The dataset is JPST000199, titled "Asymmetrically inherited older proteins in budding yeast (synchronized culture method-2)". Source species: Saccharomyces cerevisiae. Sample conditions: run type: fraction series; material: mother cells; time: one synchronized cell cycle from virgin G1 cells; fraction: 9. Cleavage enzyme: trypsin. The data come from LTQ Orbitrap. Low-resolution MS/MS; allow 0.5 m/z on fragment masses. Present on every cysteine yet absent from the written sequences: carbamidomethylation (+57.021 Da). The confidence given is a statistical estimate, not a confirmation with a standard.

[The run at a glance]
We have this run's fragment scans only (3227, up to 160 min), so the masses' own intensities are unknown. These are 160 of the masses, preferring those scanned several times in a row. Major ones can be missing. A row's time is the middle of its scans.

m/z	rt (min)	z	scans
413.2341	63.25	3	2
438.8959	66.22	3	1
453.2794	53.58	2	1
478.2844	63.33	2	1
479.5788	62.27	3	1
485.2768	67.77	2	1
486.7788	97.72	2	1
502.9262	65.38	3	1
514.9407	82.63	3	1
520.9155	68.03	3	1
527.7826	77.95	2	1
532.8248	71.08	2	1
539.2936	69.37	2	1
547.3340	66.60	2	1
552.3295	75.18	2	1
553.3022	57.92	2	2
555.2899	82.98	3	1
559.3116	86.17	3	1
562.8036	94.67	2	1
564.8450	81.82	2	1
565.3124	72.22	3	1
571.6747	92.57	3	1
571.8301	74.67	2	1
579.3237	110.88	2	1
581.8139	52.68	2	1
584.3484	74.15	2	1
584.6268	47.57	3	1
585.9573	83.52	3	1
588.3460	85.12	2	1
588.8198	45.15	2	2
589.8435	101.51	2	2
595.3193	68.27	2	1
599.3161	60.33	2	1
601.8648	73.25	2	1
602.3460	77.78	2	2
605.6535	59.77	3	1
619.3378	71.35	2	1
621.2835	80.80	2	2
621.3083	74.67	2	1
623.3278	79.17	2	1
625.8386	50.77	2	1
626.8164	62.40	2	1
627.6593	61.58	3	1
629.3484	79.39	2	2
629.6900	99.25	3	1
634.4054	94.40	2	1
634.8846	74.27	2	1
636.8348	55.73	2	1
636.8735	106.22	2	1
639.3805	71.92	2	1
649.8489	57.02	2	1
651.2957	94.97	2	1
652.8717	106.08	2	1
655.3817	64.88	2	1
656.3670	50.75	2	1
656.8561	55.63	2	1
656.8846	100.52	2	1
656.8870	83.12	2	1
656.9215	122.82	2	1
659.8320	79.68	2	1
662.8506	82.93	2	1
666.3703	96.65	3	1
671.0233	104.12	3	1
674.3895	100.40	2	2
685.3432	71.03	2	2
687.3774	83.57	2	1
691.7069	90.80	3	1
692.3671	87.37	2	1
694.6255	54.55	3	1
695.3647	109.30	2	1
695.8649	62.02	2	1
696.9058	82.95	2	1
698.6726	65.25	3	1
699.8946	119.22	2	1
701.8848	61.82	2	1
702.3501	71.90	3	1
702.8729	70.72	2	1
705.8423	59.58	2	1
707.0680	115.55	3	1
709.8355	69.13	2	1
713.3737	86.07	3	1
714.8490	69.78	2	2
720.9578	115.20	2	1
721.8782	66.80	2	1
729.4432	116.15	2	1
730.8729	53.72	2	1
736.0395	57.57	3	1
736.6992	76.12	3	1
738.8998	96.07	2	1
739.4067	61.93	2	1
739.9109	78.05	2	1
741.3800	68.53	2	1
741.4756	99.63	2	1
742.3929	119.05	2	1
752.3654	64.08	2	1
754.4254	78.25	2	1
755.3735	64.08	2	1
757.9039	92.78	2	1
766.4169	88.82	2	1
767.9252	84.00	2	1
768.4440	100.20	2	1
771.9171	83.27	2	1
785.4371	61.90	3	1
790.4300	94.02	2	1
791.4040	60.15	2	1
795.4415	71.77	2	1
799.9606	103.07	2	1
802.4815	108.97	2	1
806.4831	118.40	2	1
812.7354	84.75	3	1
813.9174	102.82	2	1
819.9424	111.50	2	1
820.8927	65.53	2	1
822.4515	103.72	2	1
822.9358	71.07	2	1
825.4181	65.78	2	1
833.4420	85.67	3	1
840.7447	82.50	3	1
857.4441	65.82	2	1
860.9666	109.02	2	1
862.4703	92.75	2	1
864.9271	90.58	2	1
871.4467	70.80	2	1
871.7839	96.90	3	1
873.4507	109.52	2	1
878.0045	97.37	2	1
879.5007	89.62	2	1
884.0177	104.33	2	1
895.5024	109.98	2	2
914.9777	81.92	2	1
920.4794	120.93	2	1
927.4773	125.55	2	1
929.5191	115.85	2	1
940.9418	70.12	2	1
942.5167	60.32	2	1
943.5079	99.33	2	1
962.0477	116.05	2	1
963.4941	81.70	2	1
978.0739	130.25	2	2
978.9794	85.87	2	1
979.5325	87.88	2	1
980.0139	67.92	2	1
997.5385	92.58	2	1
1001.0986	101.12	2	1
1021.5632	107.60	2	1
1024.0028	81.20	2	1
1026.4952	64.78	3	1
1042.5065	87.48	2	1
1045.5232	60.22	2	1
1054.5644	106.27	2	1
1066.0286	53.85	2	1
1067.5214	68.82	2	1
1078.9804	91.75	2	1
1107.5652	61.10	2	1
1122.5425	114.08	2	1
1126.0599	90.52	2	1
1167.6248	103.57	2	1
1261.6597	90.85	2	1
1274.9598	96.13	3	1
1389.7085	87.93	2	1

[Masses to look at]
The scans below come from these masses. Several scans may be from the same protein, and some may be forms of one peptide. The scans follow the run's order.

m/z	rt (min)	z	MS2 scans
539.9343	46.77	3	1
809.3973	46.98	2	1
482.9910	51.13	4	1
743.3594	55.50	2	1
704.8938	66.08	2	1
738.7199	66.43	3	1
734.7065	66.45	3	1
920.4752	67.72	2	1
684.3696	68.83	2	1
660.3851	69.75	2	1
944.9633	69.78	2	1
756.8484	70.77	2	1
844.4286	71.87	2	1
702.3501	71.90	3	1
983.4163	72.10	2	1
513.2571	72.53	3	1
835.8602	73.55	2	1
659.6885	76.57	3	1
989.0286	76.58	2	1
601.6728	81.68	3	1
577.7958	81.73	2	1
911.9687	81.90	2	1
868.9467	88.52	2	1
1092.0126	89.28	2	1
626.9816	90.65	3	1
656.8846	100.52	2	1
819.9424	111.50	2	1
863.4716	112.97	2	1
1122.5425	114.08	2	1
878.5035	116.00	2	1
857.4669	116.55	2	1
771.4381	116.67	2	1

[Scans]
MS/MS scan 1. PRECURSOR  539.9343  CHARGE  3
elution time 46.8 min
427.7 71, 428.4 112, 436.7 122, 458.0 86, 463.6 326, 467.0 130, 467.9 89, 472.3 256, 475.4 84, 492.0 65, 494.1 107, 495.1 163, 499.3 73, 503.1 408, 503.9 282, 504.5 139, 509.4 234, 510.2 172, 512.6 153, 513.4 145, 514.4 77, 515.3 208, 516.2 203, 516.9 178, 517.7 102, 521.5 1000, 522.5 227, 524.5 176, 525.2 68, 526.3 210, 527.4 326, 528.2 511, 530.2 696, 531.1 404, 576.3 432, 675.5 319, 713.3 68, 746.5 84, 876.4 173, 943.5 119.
Interpreted peaks: 475.4 (y4) | 576.3 (y5 +T) | 675.5 (y6 +V) | 746.5 (y7 +A) | 524.5 (b4) | 436.7 (b7^2+ +YNA) | 943.5 (b8 +A) | 472.3 (b8^2+) | 427.7 (b7-18^2+)
Possible sequences:
* QEHEYNAAVTIQSK	0.90

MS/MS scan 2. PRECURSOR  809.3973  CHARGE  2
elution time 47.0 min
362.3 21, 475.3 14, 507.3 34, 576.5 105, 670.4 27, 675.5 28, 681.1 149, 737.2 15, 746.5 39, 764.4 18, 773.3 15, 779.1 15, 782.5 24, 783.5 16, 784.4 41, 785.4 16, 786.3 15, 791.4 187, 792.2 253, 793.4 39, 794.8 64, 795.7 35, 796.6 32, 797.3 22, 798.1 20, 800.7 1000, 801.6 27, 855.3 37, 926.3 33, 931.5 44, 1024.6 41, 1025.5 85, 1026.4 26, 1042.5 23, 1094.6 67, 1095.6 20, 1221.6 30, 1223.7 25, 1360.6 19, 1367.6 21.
The same neutral mass as scan 1, at another charge and at about the same time. The peaks in common include scan 1's y4, y5, y6 and y7.
Interpreted peaks: 362.3 (y3 +QSK) | 475.3 (y4 +I) | 576.5 (y5 +T) | 675.5 (y6 +V) | 746.5 (y7 +A) | 931.5 (y9 +NA) | 1094.6 (y10 +Y) | 1223.7 (y11 +E) | 681.1 (y12^2+ +H) | 1042.5 (b9) | 507.3 (b4-17) | 670.4 (b5-17) | 784.4 (b6-17) | 855.3 (b7-17) | 926.3 (b8-17) | 1024.6 (b9-18) | 1025.5 (b9-17) | 1367.6 (b12-17) | 800.7 (parent-18^2+) | 785.4 (b6-17 M+1) | 1026.4 (b9-17 M+1) | 1095.6 (y10 M+1)
Possible sequences:
* QEHEYNAAVTIQSK	0.99

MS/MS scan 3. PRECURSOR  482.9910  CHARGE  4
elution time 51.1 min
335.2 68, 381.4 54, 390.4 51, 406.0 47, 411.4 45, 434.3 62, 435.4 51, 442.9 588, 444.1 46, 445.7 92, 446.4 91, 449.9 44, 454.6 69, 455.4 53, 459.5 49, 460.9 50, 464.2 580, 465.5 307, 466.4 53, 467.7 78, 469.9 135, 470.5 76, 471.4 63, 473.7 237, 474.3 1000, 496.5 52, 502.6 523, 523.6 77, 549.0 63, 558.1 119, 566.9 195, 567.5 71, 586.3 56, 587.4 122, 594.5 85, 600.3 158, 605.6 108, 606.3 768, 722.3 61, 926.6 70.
Interpreted peaks: 445.7 (y8^2+) | 502.6 (y9^2+ +L) | 566.9 (y10^2+ +E) | 606.3 (y17^3+) | 926.6 (b9) | 558.1 (y10-18^2+ or y10-17^2+)
Possible sequences:
* IGDHGESTELGQITHSNK(+6.02)	0.65

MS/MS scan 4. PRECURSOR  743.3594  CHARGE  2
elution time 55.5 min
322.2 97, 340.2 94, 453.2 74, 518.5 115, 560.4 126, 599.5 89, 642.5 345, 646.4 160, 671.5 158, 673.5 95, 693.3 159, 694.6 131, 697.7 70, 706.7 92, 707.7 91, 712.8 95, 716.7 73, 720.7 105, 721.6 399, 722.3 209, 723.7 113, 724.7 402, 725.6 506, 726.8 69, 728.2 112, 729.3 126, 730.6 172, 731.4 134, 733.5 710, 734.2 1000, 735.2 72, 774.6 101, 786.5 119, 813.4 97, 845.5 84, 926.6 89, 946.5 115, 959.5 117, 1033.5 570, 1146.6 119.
Interpreted peaks: 560.4 (y4) | 673.5 (y5 +I) | 786.5 (y6 +I) | 946.5 (y7 +C) | 1033.5 (y8 +S) | 1146.6 (y9 +I) | 642.5 (y10^2+ +H) | 340.2 (b3 +SDH) | 453.2 (b4 +I) | 813.4 (b7 +SCI) | 926.6 (b8 +I) | 322.2 (b3-18) | 734.2 (parent-18^2+)
Possible sequences:
* SDHISCIIQQER	0.99

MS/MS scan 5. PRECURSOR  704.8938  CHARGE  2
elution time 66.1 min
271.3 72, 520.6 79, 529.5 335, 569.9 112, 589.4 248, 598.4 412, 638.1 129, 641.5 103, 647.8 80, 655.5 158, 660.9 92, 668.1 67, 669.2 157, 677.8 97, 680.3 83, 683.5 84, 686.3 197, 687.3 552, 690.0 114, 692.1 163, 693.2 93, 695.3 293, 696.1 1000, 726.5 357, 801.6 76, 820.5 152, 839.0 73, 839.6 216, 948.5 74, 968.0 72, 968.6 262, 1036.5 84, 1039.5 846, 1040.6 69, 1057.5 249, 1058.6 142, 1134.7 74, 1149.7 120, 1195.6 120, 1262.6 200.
Interpreted peaks: 589.4 (y5) | 726.5 (y6 +H) | 839.6 (y7 +L) | 968.6 (y8 +E) | 1039.5 (y9 +A) | 520.6 (y9^2+) | 569.9 (y10^2+ +V) | 1195.6 (y11 +G) | 598.4 (y11^2+) | 655.5 (y12^2+ +N) | 271.3 (b3 +VNG) | 683.5 (b7) | 820.5 (b8 +H) | 1036.5 (b10 +SE) | 1149.7 (b11 +L) | 1262.6 (b12 +I) | 696.1 (parent-18^2+) | 1040.6 (y9 M+1)
Possible sequences:
* VNGVAELHSELIK	0.99

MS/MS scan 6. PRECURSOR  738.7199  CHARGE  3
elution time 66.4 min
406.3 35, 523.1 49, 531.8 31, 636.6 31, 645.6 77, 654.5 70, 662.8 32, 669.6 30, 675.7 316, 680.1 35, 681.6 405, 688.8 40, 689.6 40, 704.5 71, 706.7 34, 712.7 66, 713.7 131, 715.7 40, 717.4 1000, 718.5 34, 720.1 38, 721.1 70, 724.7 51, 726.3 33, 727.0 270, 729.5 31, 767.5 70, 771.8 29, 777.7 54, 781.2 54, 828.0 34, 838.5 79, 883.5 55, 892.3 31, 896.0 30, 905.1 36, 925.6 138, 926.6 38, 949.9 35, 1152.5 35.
Interpreted peaks: 654.5 (y6) | 767.5 (y7 +I) | 838.5 (y8 +A) | 925.6 (y9 +S) | 531.8 (y10^2+ +H) | 777.7 (y14^2+) | 828.0 (y15^2+ +T) | 949.9 (y17^2+ +DQ) | 681.6 (y19^3+ +GS) | 1152.5 (b11) | 645.6 (b12^2+ +H) | 781.2 (b15^2+ +SAI) | 675.7 (y19-18^3+) | 926.6 (y9 M+1)
Possible sequences:
* GDGSDQTK(+6.02)PLFHSAILETSAK(+6.02)	0.90

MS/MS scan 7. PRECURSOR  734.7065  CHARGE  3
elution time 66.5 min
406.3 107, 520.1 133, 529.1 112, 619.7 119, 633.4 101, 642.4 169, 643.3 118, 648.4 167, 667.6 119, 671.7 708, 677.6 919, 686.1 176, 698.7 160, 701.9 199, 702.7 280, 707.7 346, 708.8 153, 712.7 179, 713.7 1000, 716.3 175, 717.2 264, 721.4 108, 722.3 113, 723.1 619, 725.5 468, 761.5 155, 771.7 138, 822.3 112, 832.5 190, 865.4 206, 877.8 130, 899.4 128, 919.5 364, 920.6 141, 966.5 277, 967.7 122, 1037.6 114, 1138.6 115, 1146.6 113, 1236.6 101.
Against scan 6, this peptide measures about 12.04 Da lighter. Shifted by that mass, divided by the ion's charge: that scan's y14^2+ to 771.7, y15^2+ to 822.3, y19^3+ to 677.6.
Interpreted peaks: 406.3 (y4) | 648.4 (y6 +LE) | 761.5 (y7 +I) | 832.5 (y8 +A) | 919.5 (y9 +S) | 529.1 (y10^2+ +H) | 707.7 (y13^2+ +PLF) | 771.7 (y14^2+ +K) | 822.3 (y15^2+ +T) | 677.6 (y19^3+) | 1146.6 (b11) | 642.4 (b12^2+ +H) | 686.1 (b13^2+ +S) | 721.4 (b14^2+ +A) | 899.4 (b17^2+ +ILE) | 920.6 (y9 M+1)
Possible sequences:
* GDGSDQTKPLFHSAILETSAK	0.90

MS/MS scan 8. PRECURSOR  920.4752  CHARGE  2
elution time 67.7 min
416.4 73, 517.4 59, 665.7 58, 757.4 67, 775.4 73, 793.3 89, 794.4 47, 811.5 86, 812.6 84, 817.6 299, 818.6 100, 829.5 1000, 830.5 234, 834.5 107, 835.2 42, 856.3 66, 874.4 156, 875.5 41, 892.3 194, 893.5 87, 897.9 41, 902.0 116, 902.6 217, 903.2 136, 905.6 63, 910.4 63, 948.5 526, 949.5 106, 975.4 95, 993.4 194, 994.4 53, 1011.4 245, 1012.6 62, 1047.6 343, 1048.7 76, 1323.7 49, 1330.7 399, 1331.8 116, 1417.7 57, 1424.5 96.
Interpreted peaks: 948.5 (y9) | 1047.6 (y10 +V) | 1330.7 (y13 +PSV) | 665.7 (y13^2+) | 1417.7 (y14 +S) | 834.5 (y16^2+ +YS) | 793.3 (b8) | 892.3 (b9 +V) | 775.4 (b8-18) | 874.4 (b9-18) | 794.4 (b8 M+1) | 875.5 (b9-18 M+1) | 893.5 (b9 M+1) | 949.5 (y9 M+1) | 1048.7 (y10 M+1) | 1331.8 (y13 M+1)
Possible sequences:
* TAYSSPSVVLPSQTPDGK(+6.02)	0.90

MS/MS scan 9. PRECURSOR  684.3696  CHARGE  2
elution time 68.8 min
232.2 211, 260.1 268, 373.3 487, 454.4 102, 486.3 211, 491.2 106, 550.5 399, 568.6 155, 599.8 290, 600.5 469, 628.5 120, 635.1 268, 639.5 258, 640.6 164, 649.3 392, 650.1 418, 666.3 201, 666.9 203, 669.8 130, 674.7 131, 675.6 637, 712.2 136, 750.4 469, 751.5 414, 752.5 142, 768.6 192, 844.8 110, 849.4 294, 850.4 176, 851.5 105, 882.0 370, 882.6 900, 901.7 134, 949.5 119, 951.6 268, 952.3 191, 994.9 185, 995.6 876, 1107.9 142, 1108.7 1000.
Interpreted peaks: 454.4 (y4) | 568.6 (y5 +N) | 639.5 (y6 +A) | 768.6 (y7 +E) | 882.6 (y8 +N) | 995.6 (y9 +I) | 1108.7 (y10 +I) | 260.1 (b2 +CV) | 373.3 (b3 +I) | 486.3 (b4 +I) | 600.5 (b5 +N) | 232.2 (a2) | 675.6 (parent-18^2+)
Possible sequences:
* CVIINEANSLTK(+6.02)	0.99

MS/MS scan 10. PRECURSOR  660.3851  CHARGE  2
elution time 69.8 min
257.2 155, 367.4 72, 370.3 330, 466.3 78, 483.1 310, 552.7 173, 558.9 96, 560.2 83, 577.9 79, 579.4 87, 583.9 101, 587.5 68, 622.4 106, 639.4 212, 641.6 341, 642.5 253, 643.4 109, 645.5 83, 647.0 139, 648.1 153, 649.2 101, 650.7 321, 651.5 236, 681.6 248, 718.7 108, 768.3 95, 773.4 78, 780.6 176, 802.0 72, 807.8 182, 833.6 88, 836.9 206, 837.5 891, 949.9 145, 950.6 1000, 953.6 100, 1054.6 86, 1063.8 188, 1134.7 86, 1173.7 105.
Interpreted peaks: 367.4 (y3 +TLK(+6.02)) | 681.6 (y6 +ENA) | 780.6 (y7 +V) | 837.5 (y8 +G) | 950.6 (y9 +I) | 1063.8 (y10 +I) | 1134.7 (y11 +A) | 257.2 (b3 +NAA) | 370.3 (b4 +I) | 639.4 (b7 +IGV) | 953.6 (b10 +ENA) | 1054.6 (b11 +T) | 466.3 (b5-17) | 622.4 (b7-17)
Possible sequences:
* NAAIIGVENATLK(+6.02)	0.99

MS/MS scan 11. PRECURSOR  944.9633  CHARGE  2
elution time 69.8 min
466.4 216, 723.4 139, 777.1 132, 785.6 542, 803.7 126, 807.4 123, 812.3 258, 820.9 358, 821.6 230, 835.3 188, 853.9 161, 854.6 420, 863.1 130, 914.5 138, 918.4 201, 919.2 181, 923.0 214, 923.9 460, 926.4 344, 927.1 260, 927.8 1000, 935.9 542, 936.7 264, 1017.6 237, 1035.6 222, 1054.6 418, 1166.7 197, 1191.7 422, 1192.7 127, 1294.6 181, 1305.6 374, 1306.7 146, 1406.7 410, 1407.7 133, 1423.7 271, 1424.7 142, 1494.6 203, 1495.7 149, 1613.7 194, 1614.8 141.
Interpreted peaks: 466.4 (y4) | 723.4 (y6 +QE) | 854.6 (y7 +M) | 1054.6 (y9 +TV) | 1191.7 (y10 +H) | 1305.6 (y11 +N) | 1406.7 (y12 +T) | 785.6 (y13^2+ +Y) | 820.9 (y14^2+ +A) | 835.3 (b7) | 1035.6 (b9 +TV) | 1166.7 (b10 +M) | 1294.6 (b11 +Q) | 1423.7 (b12 +E) | 1494.6 (b13 +A) | 918.4 (b8-18) | 1017.6 (b9-18) | 807.4 (a7) | 935.9 (parent-18^2+) | 1192.7 (y10 M+1) | 1306.7 (y11 M+1) | 1407.7 (y12 M+1) | 1424.7 (b12 M+1) | 1495.7 (b13 M+1)
Possible sequences:
* TFAYTNHTVMQEALEK(+6.02)	0.99

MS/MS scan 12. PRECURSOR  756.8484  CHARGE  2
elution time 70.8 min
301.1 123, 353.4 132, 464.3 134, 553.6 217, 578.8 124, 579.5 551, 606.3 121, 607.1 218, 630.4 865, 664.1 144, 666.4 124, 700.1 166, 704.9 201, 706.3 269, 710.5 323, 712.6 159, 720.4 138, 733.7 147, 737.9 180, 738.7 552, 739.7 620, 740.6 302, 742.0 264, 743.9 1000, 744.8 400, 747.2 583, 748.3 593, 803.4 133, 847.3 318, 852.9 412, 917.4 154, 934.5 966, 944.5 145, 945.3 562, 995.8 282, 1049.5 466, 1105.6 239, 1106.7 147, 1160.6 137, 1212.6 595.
Interpreted peaks: 353.4 (y3 +SLK(+6.02)) | 579.5 (y5 +PE) | 710.5 (y6 +M) | 847.3 (y7 +H) | 1049.5 (y9 +DS) | 1212.6 (y10 +Y) | 607.1 (y10^2+) | 700.1 (y11^2+ +W) | 301.1 (b2 +NW) | 464.3 (b3 +Y) | 666.4 (b5 +DS) | 803.4 (b6 +H) | 1160.6 (b9 +MPE) | 917.4 (b7-17 or y8-17) | 934.5 (y8 or b7) | 748.3 (parent-18^2+)
Possible sequences:
* NWYDSHMPESLK(+6.02)	0.99

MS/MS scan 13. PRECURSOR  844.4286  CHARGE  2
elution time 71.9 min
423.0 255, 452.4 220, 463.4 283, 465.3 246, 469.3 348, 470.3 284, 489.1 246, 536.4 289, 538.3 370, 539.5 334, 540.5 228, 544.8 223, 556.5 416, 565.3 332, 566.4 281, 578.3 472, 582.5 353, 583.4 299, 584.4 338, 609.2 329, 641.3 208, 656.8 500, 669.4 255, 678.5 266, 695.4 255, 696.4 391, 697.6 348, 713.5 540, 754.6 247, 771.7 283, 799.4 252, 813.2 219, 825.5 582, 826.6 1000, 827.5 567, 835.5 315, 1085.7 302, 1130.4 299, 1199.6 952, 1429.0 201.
Interpreted peaks: 695.4 (y6) | 463.4 (y8^2+ +DD) | 1085.7 (y9 +C) | 1199.6 (y10 +N) | 656.8 (y11^2+ +L) | 713.5 (y12^2+ +L) | 489.1 (b4) | 1130.4 (b9) | 1429.0 (b12 +QGL) | 771.7 (b13^2+ +L) | 678.5 (y6-17) | 835.5 (parent-18^2+)
Possible sequences:
* YVLLNCDDHQGLLK	0.99

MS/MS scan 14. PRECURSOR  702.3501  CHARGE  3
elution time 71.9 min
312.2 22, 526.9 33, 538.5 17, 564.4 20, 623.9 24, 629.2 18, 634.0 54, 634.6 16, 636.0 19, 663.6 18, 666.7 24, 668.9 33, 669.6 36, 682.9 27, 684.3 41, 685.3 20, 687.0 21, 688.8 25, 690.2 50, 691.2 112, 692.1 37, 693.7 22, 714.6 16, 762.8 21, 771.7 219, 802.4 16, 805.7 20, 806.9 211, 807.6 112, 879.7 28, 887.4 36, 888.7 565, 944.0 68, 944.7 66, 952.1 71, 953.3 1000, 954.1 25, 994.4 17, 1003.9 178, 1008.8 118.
Interpreted peaks: 526.9 (y9^2+) | 634.0 (y11^2+ +TI) | 691.2 (y12^2+ +D) | 771.7 (y13^2+ +C) | 806.9 (y14^2+ +A) | 888.7 (y15^2+ +Y) | 953.3 (y16^2+ +E) | 1003.9 (y17^2+ +T) | 564.4 (b5) | 312.2 (b3-18)
Possible sequences:
* VTEYACDTIHSNYLTIAK(+6.02)	0.99

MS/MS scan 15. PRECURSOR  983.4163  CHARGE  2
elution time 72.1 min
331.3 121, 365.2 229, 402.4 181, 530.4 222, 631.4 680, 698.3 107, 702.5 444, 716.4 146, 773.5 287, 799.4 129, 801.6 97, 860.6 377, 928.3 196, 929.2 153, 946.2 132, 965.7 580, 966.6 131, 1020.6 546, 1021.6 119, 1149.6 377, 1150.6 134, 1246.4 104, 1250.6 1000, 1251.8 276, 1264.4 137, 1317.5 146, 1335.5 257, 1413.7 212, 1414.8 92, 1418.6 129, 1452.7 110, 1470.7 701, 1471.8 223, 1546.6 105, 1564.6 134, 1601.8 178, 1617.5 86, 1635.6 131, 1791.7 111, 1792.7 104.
Interpreted peaks: 331.3 (y3 +GVR) | 402.4 (y4 +A) | 530.4 (y5 +Q) | 631.4 (y6 +T) | 702.5 (y7 +A) | 773.5 (y8 +A) | 860.6 (y9 +S) | 1020.6 (y10 +C) | 1149.6 (y11 +E) | 1250.6 (y12 +T) | 1413.7 (y13 +Y) | 1470.7 (y14 +G) | 1601.8 (y15 +M) | 801.6 (y15^2+) | 365.2 (b3 +CGF) | 716.4 (b6 +MGY) | 1264.4 (b11) | 1335.5 (b12 +A) | 1564.6 (b14 +TQ) | 1635.6 (b15 +A) | 1791.7 (b17 +GV) | 1452.7 (y14-18) | 698.3 (b6-18) | 799.4 (b7-18) | 928.3 (b8-18) | 1246.4 (b11-18) | 1317.5 (b12-18) | 1418.6 (b13-18) | 1546.6 (b14-18) | 1021.6 (y10 M+1) | 1150.6 (y11 M+1) | 1251.8 (y12 M+1) | 1414.8 (y13 M+1) | 1471.8 (y14 M+1) | 1792.7 (b17 M+1)
Possible sequences:
* CGFMGYTECSAATQAGVR	0.95

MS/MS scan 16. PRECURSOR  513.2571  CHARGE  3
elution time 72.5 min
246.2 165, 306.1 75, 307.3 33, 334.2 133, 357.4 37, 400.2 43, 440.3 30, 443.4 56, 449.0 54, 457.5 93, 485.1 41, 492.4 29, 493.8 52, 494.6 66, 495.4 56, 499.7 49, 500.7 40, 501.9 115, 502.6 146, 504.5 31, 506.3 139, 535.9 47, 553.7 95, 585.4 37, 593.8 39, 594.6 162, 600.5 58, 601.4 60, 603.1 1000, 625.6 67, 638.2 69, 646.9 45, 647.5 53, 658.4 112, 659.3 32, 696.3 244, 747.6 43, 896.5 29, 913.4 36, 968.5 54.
Interpreted peaks: 625.6 (y5) | 968.5 (y8 +NDN) | 553.7 (y9^2+ +H) | 603.1 (y10^2+ +V) | 696.3 (y11^2+ +W) | 334.2 (b2 +FW) | 400.2 (b6^2+) | 913.4 (b7 +N) | 457.5 (b7^2+) | 306.1 (a2)
Possible sequences:
* FWVHNDNLMEVK(+6.02)	0.99

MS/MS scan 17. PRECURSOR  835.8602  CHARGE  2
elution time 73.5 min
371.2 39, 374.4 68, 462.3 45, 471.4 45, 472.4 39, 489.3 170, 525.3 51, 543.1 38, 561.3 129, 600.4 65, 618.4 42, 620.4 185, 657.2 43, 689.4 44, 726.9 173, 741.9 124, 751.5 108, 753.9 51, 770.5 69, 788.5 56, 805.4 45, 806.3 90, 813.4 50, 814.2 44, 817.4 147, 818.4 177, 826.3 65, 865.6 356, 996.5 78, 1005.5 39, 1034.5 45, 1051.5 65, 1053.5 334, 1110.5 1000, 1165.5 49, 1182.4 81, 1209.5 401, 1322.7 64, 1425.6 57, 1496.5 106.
Interpreted peaks: 374.4 (y3 +QAR) | 489.3 (y4 +D) | 620.4 (y5 +M) | 751.5 (y6 +M) | 865.6 (y7 +N) | 996.5 (y8 +M) | 1053.5 (y9 +G) | 1110.5 (y10 +G) | 1209.5 (y11 +V) | 1322.7 (y12 +I) | 741.9 (y13^2+ +C) | 462.3 (b4) | 561.3 (b5 +V) | 618.4 (b6 +G) | 806.3 (b8 +GM) | 1051.5 (b10 +NM) | 1182.4 (b11 +M) | 1425.6 (b13 +DQ) | 1496.5 (b14 +A) | 471.4 (y4-18) | 600.4 (b6-18) | 657.2 (b7-18) | 788.5 (b8-18) | 1034.5 (b10-17) | 1165.5 (b11-17)
Possible sequences:
* STCIVGGMNMMDQAR	0.99

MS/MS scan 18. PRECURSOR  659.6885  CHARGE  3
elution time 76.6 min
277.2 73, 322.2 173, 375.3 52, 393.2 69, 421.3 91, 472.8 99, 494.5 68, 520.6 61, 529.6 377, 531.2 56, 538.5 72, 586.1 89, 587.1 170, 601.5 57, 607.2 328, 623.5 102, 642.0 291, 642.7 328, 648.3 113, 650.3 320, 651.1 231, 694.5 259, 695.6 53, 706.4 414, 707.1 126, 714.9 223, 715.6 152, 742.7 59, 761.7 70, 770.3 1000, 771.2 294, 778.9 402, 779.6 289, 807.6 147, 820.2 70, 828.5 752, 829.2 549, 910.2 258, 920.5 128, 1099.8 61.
Interpreted peaks: 494.5 (y4) | 623.5 (y5 +E) | 694.5 (y6 +A) | 807.6 (y7 +I) | 472.8 (y8^2+ +H) | 529.6 (y9^2+ +I) | 587.1 (y10^2+ +D) | 714.9 (y12^2+ +QQ) | 778.9 (y13^2+ +Q) | 828.5 (y14^2+ +V) | 910.2 (y15^2+ +Y) | 607.2 (y15^3+) | 322.2 (b3 +TGY) | 421.3 (b4 +V) | 920.5 (b8) | 586.1 (b10^2+ +IH) | 642.7 (b11^2+ +I) | 742.7 (b13^2+ +AE) | 520.6 (y9-18^2+) | 642.0 (y11-18^2+) | 531.2 (b5-18) | 393.2 (a4) | 695.6 (y6 M+1)
Possible sequences:
* TGYVQQQDIHIAELTVR(+6.02)	0.99

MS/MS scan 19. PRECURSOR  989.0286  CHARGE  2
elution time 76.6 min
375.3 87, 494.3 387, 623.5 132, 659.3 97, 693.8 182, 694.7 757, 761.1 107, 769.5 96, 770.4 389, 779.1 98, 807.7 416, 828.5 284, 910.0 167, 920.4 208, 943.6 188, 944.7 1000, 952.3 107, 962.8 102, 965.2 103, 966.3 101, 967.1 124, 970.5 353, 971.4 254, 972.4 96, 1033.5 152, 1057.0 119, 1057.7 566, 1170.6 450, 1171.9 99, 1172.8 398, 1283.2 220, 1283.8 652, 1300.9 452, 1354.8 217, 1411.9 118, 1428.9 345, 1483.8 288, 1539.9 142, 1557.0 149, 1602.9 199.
The same neutral mass as scan 18, in a different charge state and at about the same time. Shared peaks include scan 18's b8, y4, y5, y6, y7, y13^2+, y14^2+ and y15^2+.
Interpreted peaks: 494.3 (y4) | 623.5 (y5 +E) | 694.7 (y6 +A) | 807.7 (y7 +I) | 944.7 (y8 +H) | 1057.7 (y9 +I) | 1172.8 (y10 +D) | 1300.9 (y11 +Q) | 1428.9 (y12 +Q) | 1557.0 (y13 +Q) | 779.1 (y13^2+) | 828.5 (y14^2+ +V) | 910.0 (y15^2+ +Y) | 920.4 (b8) | 1033.5 (b9 +I) | 1170.6 (b10 +H) | 1283.8 (b11 +I) | 1354.8 (b12 +A) | 1483.8 (b13 +E) | 1411.9 (y12-17) | 1539.9 (y13-17)
Possible sequences:
* TGYVQQQDIHIAELTVR(+6.02)	0.99

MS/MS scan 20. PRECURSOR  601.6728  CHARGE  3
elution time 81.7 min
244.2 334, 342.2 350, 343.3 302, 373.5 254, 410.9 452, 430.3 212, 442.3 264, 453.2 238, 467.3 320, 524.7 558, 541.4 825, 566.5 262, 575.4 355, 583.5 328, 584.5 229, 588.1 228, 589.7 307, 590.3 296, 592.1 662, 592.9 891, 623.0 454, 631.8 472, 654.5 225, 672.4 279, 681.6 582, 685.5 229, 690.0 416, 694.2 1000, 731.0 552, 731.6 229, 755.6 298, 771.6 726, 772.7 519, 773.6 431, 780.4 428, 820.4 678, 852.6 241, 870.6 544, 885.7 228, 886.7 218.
Interpreted peaks: 244.2 (y2 +PK) | 343.3 (y3 +V) | 442.3 (y4 +V) | 541.4 (y5 +V) | 654.5 (y6 +L) | 755.6 (y7 +T) | 870.6 (y8 +D) | 820.4 (b9) | 410.9 (b9^2+) | 467.3 (b10^2+ +I) | 524.7 (b11^2+ +D) | 575.4 (b12^2+ +T) | 631.8 (b13^2+ +L) | 681.6 (b14^2+ +V) | 731.0 (b15^2+ +V) | 780.4 (b16^2+ +V) | 852.6 (y8-18) | 566.5 (b12-18^2+) | 672.4 (b14-18^2+) | 590.3 (a7)
Possible sequences:
* LGVHGPGSDIDTLVVVPK	0.99

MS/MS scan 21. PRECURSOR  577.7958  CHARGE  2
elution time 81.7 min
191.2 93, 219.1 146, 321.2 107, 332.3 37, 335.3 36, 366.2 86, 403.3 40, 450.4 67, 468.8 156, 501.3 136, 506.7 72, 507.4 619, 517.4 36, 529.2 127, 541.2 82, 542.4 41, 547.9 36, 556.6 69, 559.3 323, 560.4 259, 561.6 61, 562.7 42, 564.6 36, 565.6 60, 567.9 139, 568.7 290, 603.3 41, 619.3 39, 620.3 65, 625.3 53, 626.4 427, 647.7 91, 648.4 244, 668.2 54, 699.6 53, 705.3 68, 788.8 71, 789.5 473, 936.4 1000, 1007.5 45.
Interpreted peaks: 626.4 (y6) | 789.5 (y7 +Y) | 936.4 (y8 +F) | 468.8 (y8^2+) | 1007.5 (y9 +A) | 219.1 (b2 +FA) | 366.2 (b3 +F) | 529.2 (b4 +Y) | 699.6 (b6 +LG) | 191.2 (a2) | 501.3 (a4) | 568.7 (parent-18^2+)
Possible sequences:
* FAFYLGDTSK(+6.02)	0.99

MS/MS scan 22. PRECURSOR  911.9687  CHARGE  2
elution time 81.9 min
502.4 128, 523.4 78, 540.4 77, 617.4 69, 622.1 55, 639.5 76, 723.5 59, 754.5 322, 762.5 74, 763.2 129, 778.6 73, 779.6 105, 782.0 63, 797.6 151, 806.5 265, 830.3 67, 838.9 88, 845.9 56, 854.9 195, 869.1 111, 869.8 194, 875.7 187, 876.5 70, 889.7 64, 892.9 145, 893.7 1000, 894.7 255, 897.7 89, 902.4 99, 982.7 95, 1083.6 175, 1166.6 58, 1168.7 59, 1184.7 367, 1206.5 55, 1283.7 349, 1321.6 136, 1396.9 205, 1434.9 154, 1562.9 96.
Interpreted peaks: 502.4 (y4) | 617.4 (y5 +D) | 754.5 (y6 +H) | 869.8 (y7 +D) | 982.7 (y8 +L) | 1083.6 (y9 +T) | 1184.7 (y10 +T) | 1283.7 (y11 +V) | 1396.9 (y12 +I) | 763.2 (y13^2+ +Q) | 806.5 (y14^2+ +S) | 854.9 (y15^2+ +P) | 540.4 (b5) | 639.5 (b6 +V) | 1206.5 (b11) | 1321.6 (b12 +D) | 1434.9 (b13 +I) | 1562.9 (b14 +Q) | 782.0 (b14^2+) | 838.9 (b15^2+ +N) | 1166.6 (y10-18) | 797.6 (y14-18^2+) | 523.4 (b5-17) | 723.5 (b7-17)
Possible sequences:
* NPSQIVTTLDHDIQNK	0.99

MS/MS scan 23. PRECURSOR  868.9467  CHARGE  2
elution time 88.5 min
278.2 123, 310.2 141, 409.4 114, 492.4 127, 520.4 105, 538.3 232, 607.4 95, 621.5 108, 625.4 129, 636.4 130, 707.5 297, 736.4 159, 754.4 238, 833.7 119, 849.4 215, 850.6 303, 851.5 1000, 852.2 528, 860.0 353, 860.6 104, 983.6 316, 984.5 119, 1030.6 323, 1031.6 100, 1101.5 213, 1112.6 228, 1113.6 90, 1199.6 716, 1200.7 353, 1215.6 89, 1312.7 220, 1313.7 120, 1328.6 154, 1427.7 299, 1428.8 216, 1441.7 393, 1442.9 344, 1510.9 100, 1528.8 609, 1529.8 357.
Interpreted peaks: 310.2 (y2 +YK) | 409.4 (y3 +V) | 636.4 (y5 +NL) | 707.5 (y6 +A) | 983.6 (y8 +LY) | 492.4 (y8^2+) | 1112.6 (y9 +E) | 1199.6 (y10 +S) | 1312.7 (y11 +I) | 1441.7 (y12 +E) | 1528.8 (y13 +S) | 833.7 (y14^2+ +H) | 538.3 (b5) | 625.4 (b6 +S) | 754.4 (b7 +E) | 1030.6 (b9 +LY) | 1101.5 (b10 +A) | 1215.6 (b11 +N) | 1328.6 (b12 +L) | 1427.7 (b13 +V) | 1510.9 (y13-18) | 278.2 (b3-18) | 520.4 (b5-18) | 607.4 (b6-18) | 736.4 (b7-18) | 849.4 (b8-18) | 860.0 (parent-18^2+) | 984.5 (y8 M+1) | 1031.6 (b9 M+1) | 1113.6 (y9 M+1) | 1200.7 (y10 M+1) | 1313.7 (y11 M+1) | 1428.8 (b13 M+1) | 1442.9 (y12 M+1) | 1529.8 (y13 M+1)
Possible sequences:
* AHSEISELYANLVYK	0.99

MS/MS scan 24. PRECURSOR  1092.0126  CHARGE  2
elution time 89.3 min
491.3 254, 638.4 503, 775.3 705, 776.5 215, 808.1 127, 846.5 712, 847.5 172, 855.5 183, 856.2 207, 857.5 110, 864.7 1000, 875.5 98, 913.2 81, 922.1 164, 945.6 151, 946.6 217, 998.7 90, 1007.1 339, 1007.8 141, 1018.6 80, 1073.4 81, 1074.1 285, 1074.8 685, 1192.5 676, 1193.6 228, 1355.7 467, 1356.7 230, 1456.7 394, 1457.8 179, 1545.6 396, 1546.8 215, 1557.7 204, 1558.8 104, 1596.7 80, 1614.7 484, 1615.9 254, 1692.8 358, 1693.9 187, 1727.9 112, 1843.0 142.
Interpreted peaks: 491.3 (y4) | 638.4 (y5 +F) | 775.3 (y6 +H) | 846.5 (y7 +A) | 945.6 (y8 +V) | 1192.5 (y10 +SC) | 1355.7 (y11 +Y) | 1456.7 (y12 +T) | 1557.7 (y13 +T) | 1614.7 (y14 +G) | 808.1 (y14^2+) | 1727.9 (y15 +L) | 864.7 (y15^2+) | 1843.0 (y16 +D) | 922.1 (y16^2+) | 1007.1 (y18^2+ +GI) | 1545.6 (b15) | 1692.8 (b16 +F) | 1596.7 (y14-18) | 855.5 (y15-18^2+) | 913.2 (y16-18^2+) | 776.5 (y6 M+1) | 847.5 (y7 M+1) | 1193.6 (y10 M+1) | 1356.7 (y11 M+1) | 1457.8 (y12 M+1) | 1558.8 (y13 M+1) | 1693.9 (b16 M+1)
Possible sequences:
* AVGIDLGTTYSCVAHFSNDR	0.99

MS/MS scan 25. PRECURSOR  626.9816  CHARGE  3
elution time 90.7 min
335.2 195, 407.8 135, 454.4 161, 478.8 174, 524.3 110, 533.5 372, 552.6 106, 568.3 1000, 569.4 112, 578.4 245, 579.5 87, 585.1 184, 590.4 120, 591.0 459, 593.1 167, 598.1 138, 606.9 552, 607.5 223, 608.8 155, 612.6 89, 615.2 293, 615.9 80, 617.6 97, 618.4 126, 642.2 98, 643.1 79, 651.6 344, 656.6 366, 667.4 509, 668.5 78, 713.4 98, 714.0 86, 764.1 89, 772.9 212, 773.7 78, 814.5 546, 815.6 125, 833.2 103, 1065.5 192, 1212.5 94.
Interpreted peaks: 454.4 (y3 +LCR(+6.02)) | 568.3 (y4 +N) | 667.4 (y5 +V) | 814.5 (y6 +F) | 407.8 (y6^2+) | 651.6 (y10^2+) | 833.2 (y13^2+ +IHI) | 578.4 (b5) | 1065.5 (b9) | 533.5 (b9^2+) | 1212.5 (b10 +F) | 606.9 (b10^2+) | 656.6 (b11^2+ +V) | 713.4 (b12^2+ +N) | 524.3 (b9-18^2+) | 598.1 (b10-18^2+) | 569.4 (y4 M+1) | 579.5 (b5 M+1) | 668.5 (y5 M+1) | 815.6 (y6 M+1)
Possible sequences:
* VDIHIPCTEFVNLCR(+6.02)	0.90

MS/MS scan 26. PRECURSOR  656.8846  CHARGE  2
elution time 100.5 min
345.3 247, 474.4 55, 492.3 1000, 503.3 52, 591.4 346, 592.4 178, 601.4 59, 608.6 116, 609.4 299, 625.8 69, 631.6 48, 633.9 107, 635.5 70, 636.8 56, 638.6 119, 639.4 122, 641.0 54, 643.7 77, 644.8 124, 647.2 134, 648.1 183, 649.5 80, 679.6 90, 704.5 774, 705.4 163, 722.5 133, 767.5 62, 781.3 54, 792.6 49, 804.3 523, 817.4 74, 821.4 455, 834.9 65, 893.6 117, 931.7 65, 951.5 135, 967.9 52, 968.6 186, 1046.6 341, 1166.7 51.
Interpreted peaks: no assignments
Possible sequences: no reliable match

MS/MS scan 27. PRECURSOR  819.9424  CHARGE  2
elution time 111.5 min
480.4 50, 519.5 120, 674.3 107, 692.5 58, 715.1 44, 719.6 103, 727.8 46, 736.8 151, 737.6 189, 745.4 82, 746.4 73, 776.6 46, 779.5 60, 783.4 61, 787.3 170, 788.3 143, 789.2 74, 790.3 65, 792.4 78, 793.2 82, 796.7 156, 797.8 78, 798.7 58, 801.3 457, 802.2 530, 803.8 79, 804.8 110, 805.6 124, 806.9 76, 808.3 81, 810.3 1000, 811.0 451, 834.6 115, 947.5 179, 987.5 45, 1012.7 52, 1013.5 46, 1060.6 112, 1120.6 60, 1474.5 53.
Interpreted peaks: 519.5 (y4) | 719.6 (y6 +SL) | 834.6 (y7 +D) | 947.5 (y8 +L) | 1060.6 (y9 +I) | 692.5 (b6) | 805.6 (b7 +L) | 1120.6 (b10 +DSL) | 674.3 (b6-18) | 811.0 (parent-18^2+)
Possible sequences:
* TFTTQILDSLCVLK	0.90

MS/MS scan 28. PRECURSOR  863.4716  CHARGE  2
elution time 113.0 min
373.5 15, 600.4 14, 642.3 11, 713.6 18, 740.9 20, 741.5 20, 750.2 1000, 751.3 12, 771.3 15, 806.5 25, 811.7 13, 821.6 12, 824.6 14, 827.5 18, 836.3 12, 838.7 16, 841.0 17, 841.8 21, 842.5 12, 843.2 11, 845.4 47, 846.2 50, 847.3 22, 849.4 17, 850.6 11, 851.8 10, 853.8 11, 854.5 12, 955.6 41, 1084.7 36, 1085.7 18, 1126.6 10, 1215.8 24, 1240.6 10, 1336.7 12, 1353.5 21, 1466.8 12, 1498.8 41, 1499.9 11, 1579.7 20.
Interpreted peaks: 841.8 (y7) | 955.6 (y8 +N) | 1084.7 (y9 +E) | 1215.8 (y10 +M) | 1498.8 (y12 +PW) | 750.2 (y12^2+) | 806.5 (y13^2+ +L) | 1353.5 (b11) | 740.9 (y12-18^2+) | 1085.7 (y9 M+1) | 1499.9 (y12 M+1)
Possible sequences:
* NLPWMENQLNLLLK	0.99

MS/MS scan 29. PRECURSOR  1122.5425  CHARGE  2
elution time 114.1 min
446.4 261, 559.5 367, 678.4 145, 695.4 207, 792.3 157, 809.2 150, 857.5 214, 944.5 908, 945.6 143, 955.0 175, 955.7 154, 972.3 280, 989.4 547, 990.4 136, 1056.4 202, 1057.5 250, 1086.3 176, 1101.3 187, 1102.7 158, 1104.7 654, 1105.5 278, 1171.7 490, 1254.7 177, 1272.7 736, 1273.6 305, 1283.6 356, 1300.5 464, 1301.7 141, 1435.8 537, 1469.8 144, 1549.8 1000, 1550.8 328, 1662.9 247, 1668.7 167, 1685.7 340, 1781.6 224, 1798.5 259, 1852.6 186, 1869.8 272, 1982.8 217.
Interpreted peaks: 446.4 (y4) | 559.5 (y5 +L) | 857.5 (y8 +NAI) | 944.5 (y9 +S) | 1057.5 (y10 +I) | 1171.7 (y11 +N) | 1272.7 (y12 +T) | 1435.8 (y13 +Y) | 1549.8 (y14 +N) | 1662.9 (y15 +I) | 695.4 (b5) | 809.2 (b6 +N) | 972.3 (b7 +Y) | 1300.5 (b10 +TNI) | 1685.7 (b14) | 1869.8 (b16 +LA) | 1982.8 (b17 +L) | 1254.7 (y12-18) | 678.4 (b5-17) | 792.3 (b6-17) | 1056.4 (b8-17) | 1668.7 (b14-17) | 945.6 (y9 M+1) | 1273.6 (y12 M+1) | 1301.7 (b10 M+1) | 1550.8 (y14 M+1)
Possible sequences:
* NCCFINYTNISNAILALDK	0.99

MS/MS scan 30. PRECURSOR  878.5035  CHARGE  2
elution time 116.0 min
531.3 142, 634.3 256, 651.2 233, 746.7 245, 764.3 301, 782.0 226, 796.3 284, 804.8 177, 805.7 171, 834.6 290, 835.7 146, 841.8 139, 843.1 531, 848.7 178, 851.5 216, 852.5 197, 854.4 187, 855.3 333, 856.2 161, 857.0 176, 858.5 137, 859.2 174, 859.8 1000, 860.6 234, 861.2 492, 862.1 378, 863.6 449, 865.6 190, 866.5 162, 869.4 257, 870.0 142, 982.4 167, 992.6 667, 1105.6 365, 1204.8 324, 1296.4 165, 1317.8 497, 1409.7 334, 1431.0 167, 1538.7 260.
Interpreted peaks: 531.3 (y5) | 992.6 (y9) | 1105.6 (y10 +L) | 1204.8 (y11 +V) | 1317.8 (y12 +I) | 1431.0 (y13 +I) | 651.2 (b6) | 764.3 (b7 +L) | 1409.7 (b13) | 1538.7 (b14 +E) | 634.3 (b6-17) | 869.4 (parent-18^2+)
Possible sequences:
* NPNIIVLFNTVALEAK	0.99

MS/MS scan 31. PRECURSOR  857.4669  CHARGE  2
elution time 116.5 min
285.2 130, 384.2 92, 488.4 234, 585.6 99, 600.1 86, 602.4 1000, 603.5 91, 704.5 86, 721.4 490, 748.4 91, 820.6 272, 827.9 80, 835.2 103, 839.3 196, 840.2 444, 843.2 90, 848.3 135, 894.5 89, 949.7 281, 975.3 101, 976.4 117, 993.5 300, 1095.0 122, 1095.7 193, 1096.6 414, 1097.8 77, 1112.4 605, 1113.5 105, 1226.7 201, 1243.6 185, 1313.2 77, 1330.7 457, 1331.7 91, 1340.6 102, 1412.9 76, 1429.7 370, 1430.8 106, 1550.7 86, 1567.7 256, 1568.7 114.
Interpreted peaks: 721.4 (y6) | 820.6 (y7 +V) | 949.7 (y8 +E) | 1096.6 (y9 +F) | 1243.6 (y10 +F) | 1330.7 (y11 +S) | 1429.7 (y12 +V) | 285.2 (b3 +NGI) | 384.2 (b4 +V) | 894.5 (b8) | 993.5 (b9 +V) | 1226.7 (y10-17) | 1412.9 (y12-17) | 748.4 (b7-17) | 976.4 (b9-17) | 848.3 (parent-18^2+) | 1331.7 (y11 M+1) | 1430.8 (y12 M+1)
Possible sequences:
* NGIVSFFEVLNNNIK(+6.02)	0.99

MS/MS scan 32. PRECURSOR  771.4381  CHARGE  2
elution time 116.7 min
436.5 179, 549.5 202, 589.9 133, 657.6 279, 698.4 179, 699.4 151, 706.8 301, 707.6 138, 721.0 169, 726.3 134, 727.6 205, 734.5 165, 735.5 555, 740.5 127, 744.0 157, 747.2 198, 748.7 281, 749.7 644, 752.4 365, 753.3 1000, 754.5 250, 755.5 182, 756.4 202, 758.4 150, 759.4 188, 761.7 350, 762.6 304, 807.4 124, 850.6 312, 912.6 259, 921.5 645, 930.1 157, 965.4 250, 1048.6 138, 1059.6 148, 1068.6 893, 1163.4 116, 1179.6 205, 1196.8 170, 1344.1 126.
Interpreted peaks: 436.5 (y4) | 549.5 (y5 +I) | 735.5 (y7 +SV) | 850.6 (y8 +D) | 921.5 (y9 +A) | 1068.6 (y10 +F) | 1196.8 (y11 +Q) | 721.0 (y13^2+ +PF) | 807.4 (b7) | 1163.4 (b11)
Possible sequences:
* TPFQFADSVIGLIK(+6.02)	0.99

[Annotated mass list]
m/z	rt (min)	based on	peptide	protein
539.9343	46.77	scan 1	QEHEYNAAVTIQSK	MYO2
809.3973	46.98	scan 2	QEHEYNAAVTIQSK	MYO2
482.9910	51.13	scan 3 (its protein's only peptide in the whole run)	IGDHGESTELGQITHSNK(+6.02) (uncertain)	YOS9, if the peptide is right (rests on one peptide)
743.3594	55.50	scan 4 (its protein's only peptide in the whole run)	SDHISCIIQQER	FOL1 (rests on one peptide)
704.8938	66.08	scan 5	VNGVAELHSELIK	GPH1
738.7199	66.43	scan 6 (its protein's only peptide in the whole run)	GDGSDQTK(+6.02)PLFHSAILETSAK(+6.02)	APE4 (rests on one peptide)
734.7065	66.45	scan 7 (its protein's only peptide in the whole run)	GDGSDQTKPLFHSAILETSAK	APE4 (rests on one peptide)
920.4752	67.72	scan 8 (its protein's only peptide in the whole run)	TAYSSPSVVLPSQTPDGK(+6.02)	STT3 (rests on one peptide)
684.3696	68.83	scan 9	CVIINEANSLTK(+6.02)	RFC5
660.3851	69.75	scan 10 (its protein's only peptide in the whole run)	NAAIIGVENATLK(+6.02)	TRM44 (rests on one peptide)
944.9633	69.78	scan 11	TFAYTNHTVMQEALEK(+6.02)	GPH1
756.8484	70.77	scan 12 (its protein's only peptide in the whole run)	NWYDSHMPESLK(+6.02)	ERG8 (rests on one peptide)
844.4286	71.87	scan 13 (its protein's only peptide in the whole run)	YVLLNCDDHQGLLK	EMG1 (rests on one peptide)
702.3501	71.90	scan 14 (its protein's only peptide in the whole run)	VTEYACDTIHSNYLTIAK(+6.02)	UBP14 (rests on one peptide)
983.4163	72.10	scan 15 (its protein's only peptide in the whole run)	CGFMGYTECSAATQAGVR	RHO5 (rests on one peptide)
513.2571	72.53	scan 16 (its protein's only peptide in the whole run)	FWVHNDNLMEVK(+6.02)	VTC2 (rests on one peptide)
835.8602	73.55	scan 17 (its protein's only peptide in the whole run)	STCIVGGMNMMDQAR	RRP3 (rests on one peptide)
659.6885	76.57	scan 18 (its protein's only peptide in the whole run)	TGYVQQQDIHIAELTVR(+6.02)	SNQ2 (rests on one peptide)
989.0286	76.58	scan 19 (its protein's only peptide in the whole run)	TGYVQQQDIHIAELTVR(+6.02)	SNQ2 (rests on one peptide)
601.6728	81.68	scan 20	LGVHGPGSDIDTLVVVPK	PAP1
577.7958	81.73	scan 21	FAFYLGDTSK(+6.02)	PEP4
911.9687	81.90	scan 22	NPSQIVTTLDHDIQNK	LYS4
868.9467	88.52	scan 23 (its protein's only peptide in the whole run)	AHSEISELYANLVYK	MPP10 (rests on one peptide)
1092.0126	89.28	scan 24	AVGIDLGTTYSCVAHFSNDR	SSA2 (or a close relative)
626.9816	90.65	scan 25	VDIHIPCTEFVNLCR(+6.02)	PAP1
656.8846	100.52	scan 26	no label	-
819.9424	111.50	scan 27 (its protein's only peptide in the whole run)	TFTTQILDSLCVLK	YAK1 (rests on one peptide)
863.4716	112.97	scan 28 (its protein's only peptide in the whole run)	NLPWMENQLNLLLK	SEC3 (rests on one peptide)
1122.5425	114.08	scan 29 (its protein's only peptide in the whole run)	NCCFINYTNISNAILALDK	MRN1 (rests on one peptide)
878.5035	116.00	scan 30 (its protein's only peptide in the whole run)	NPNIIVLFNTVALEAK	TRR2 (rests on one peptide)
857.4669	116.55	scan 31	NGIVSFFEVLNNNIK(+6.02)	URB1
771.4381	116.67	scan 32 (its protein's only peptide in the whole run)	TPFQFADSVIGLIK(+6.02)	TGL4 (rests on one peptide)

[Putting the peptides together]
- Scans 5 and 11: 2 peptides of Glycogen phosphorylase (GPH1, P06738). These scans cover residues 422-437 and 504-516 of its 902 residues.
- Scans 20 and 25: 2 peptides of Poly(A) polymerase (PAP1, P29468). These scans cover residues 92-109 and 479-493 of its 568 residues.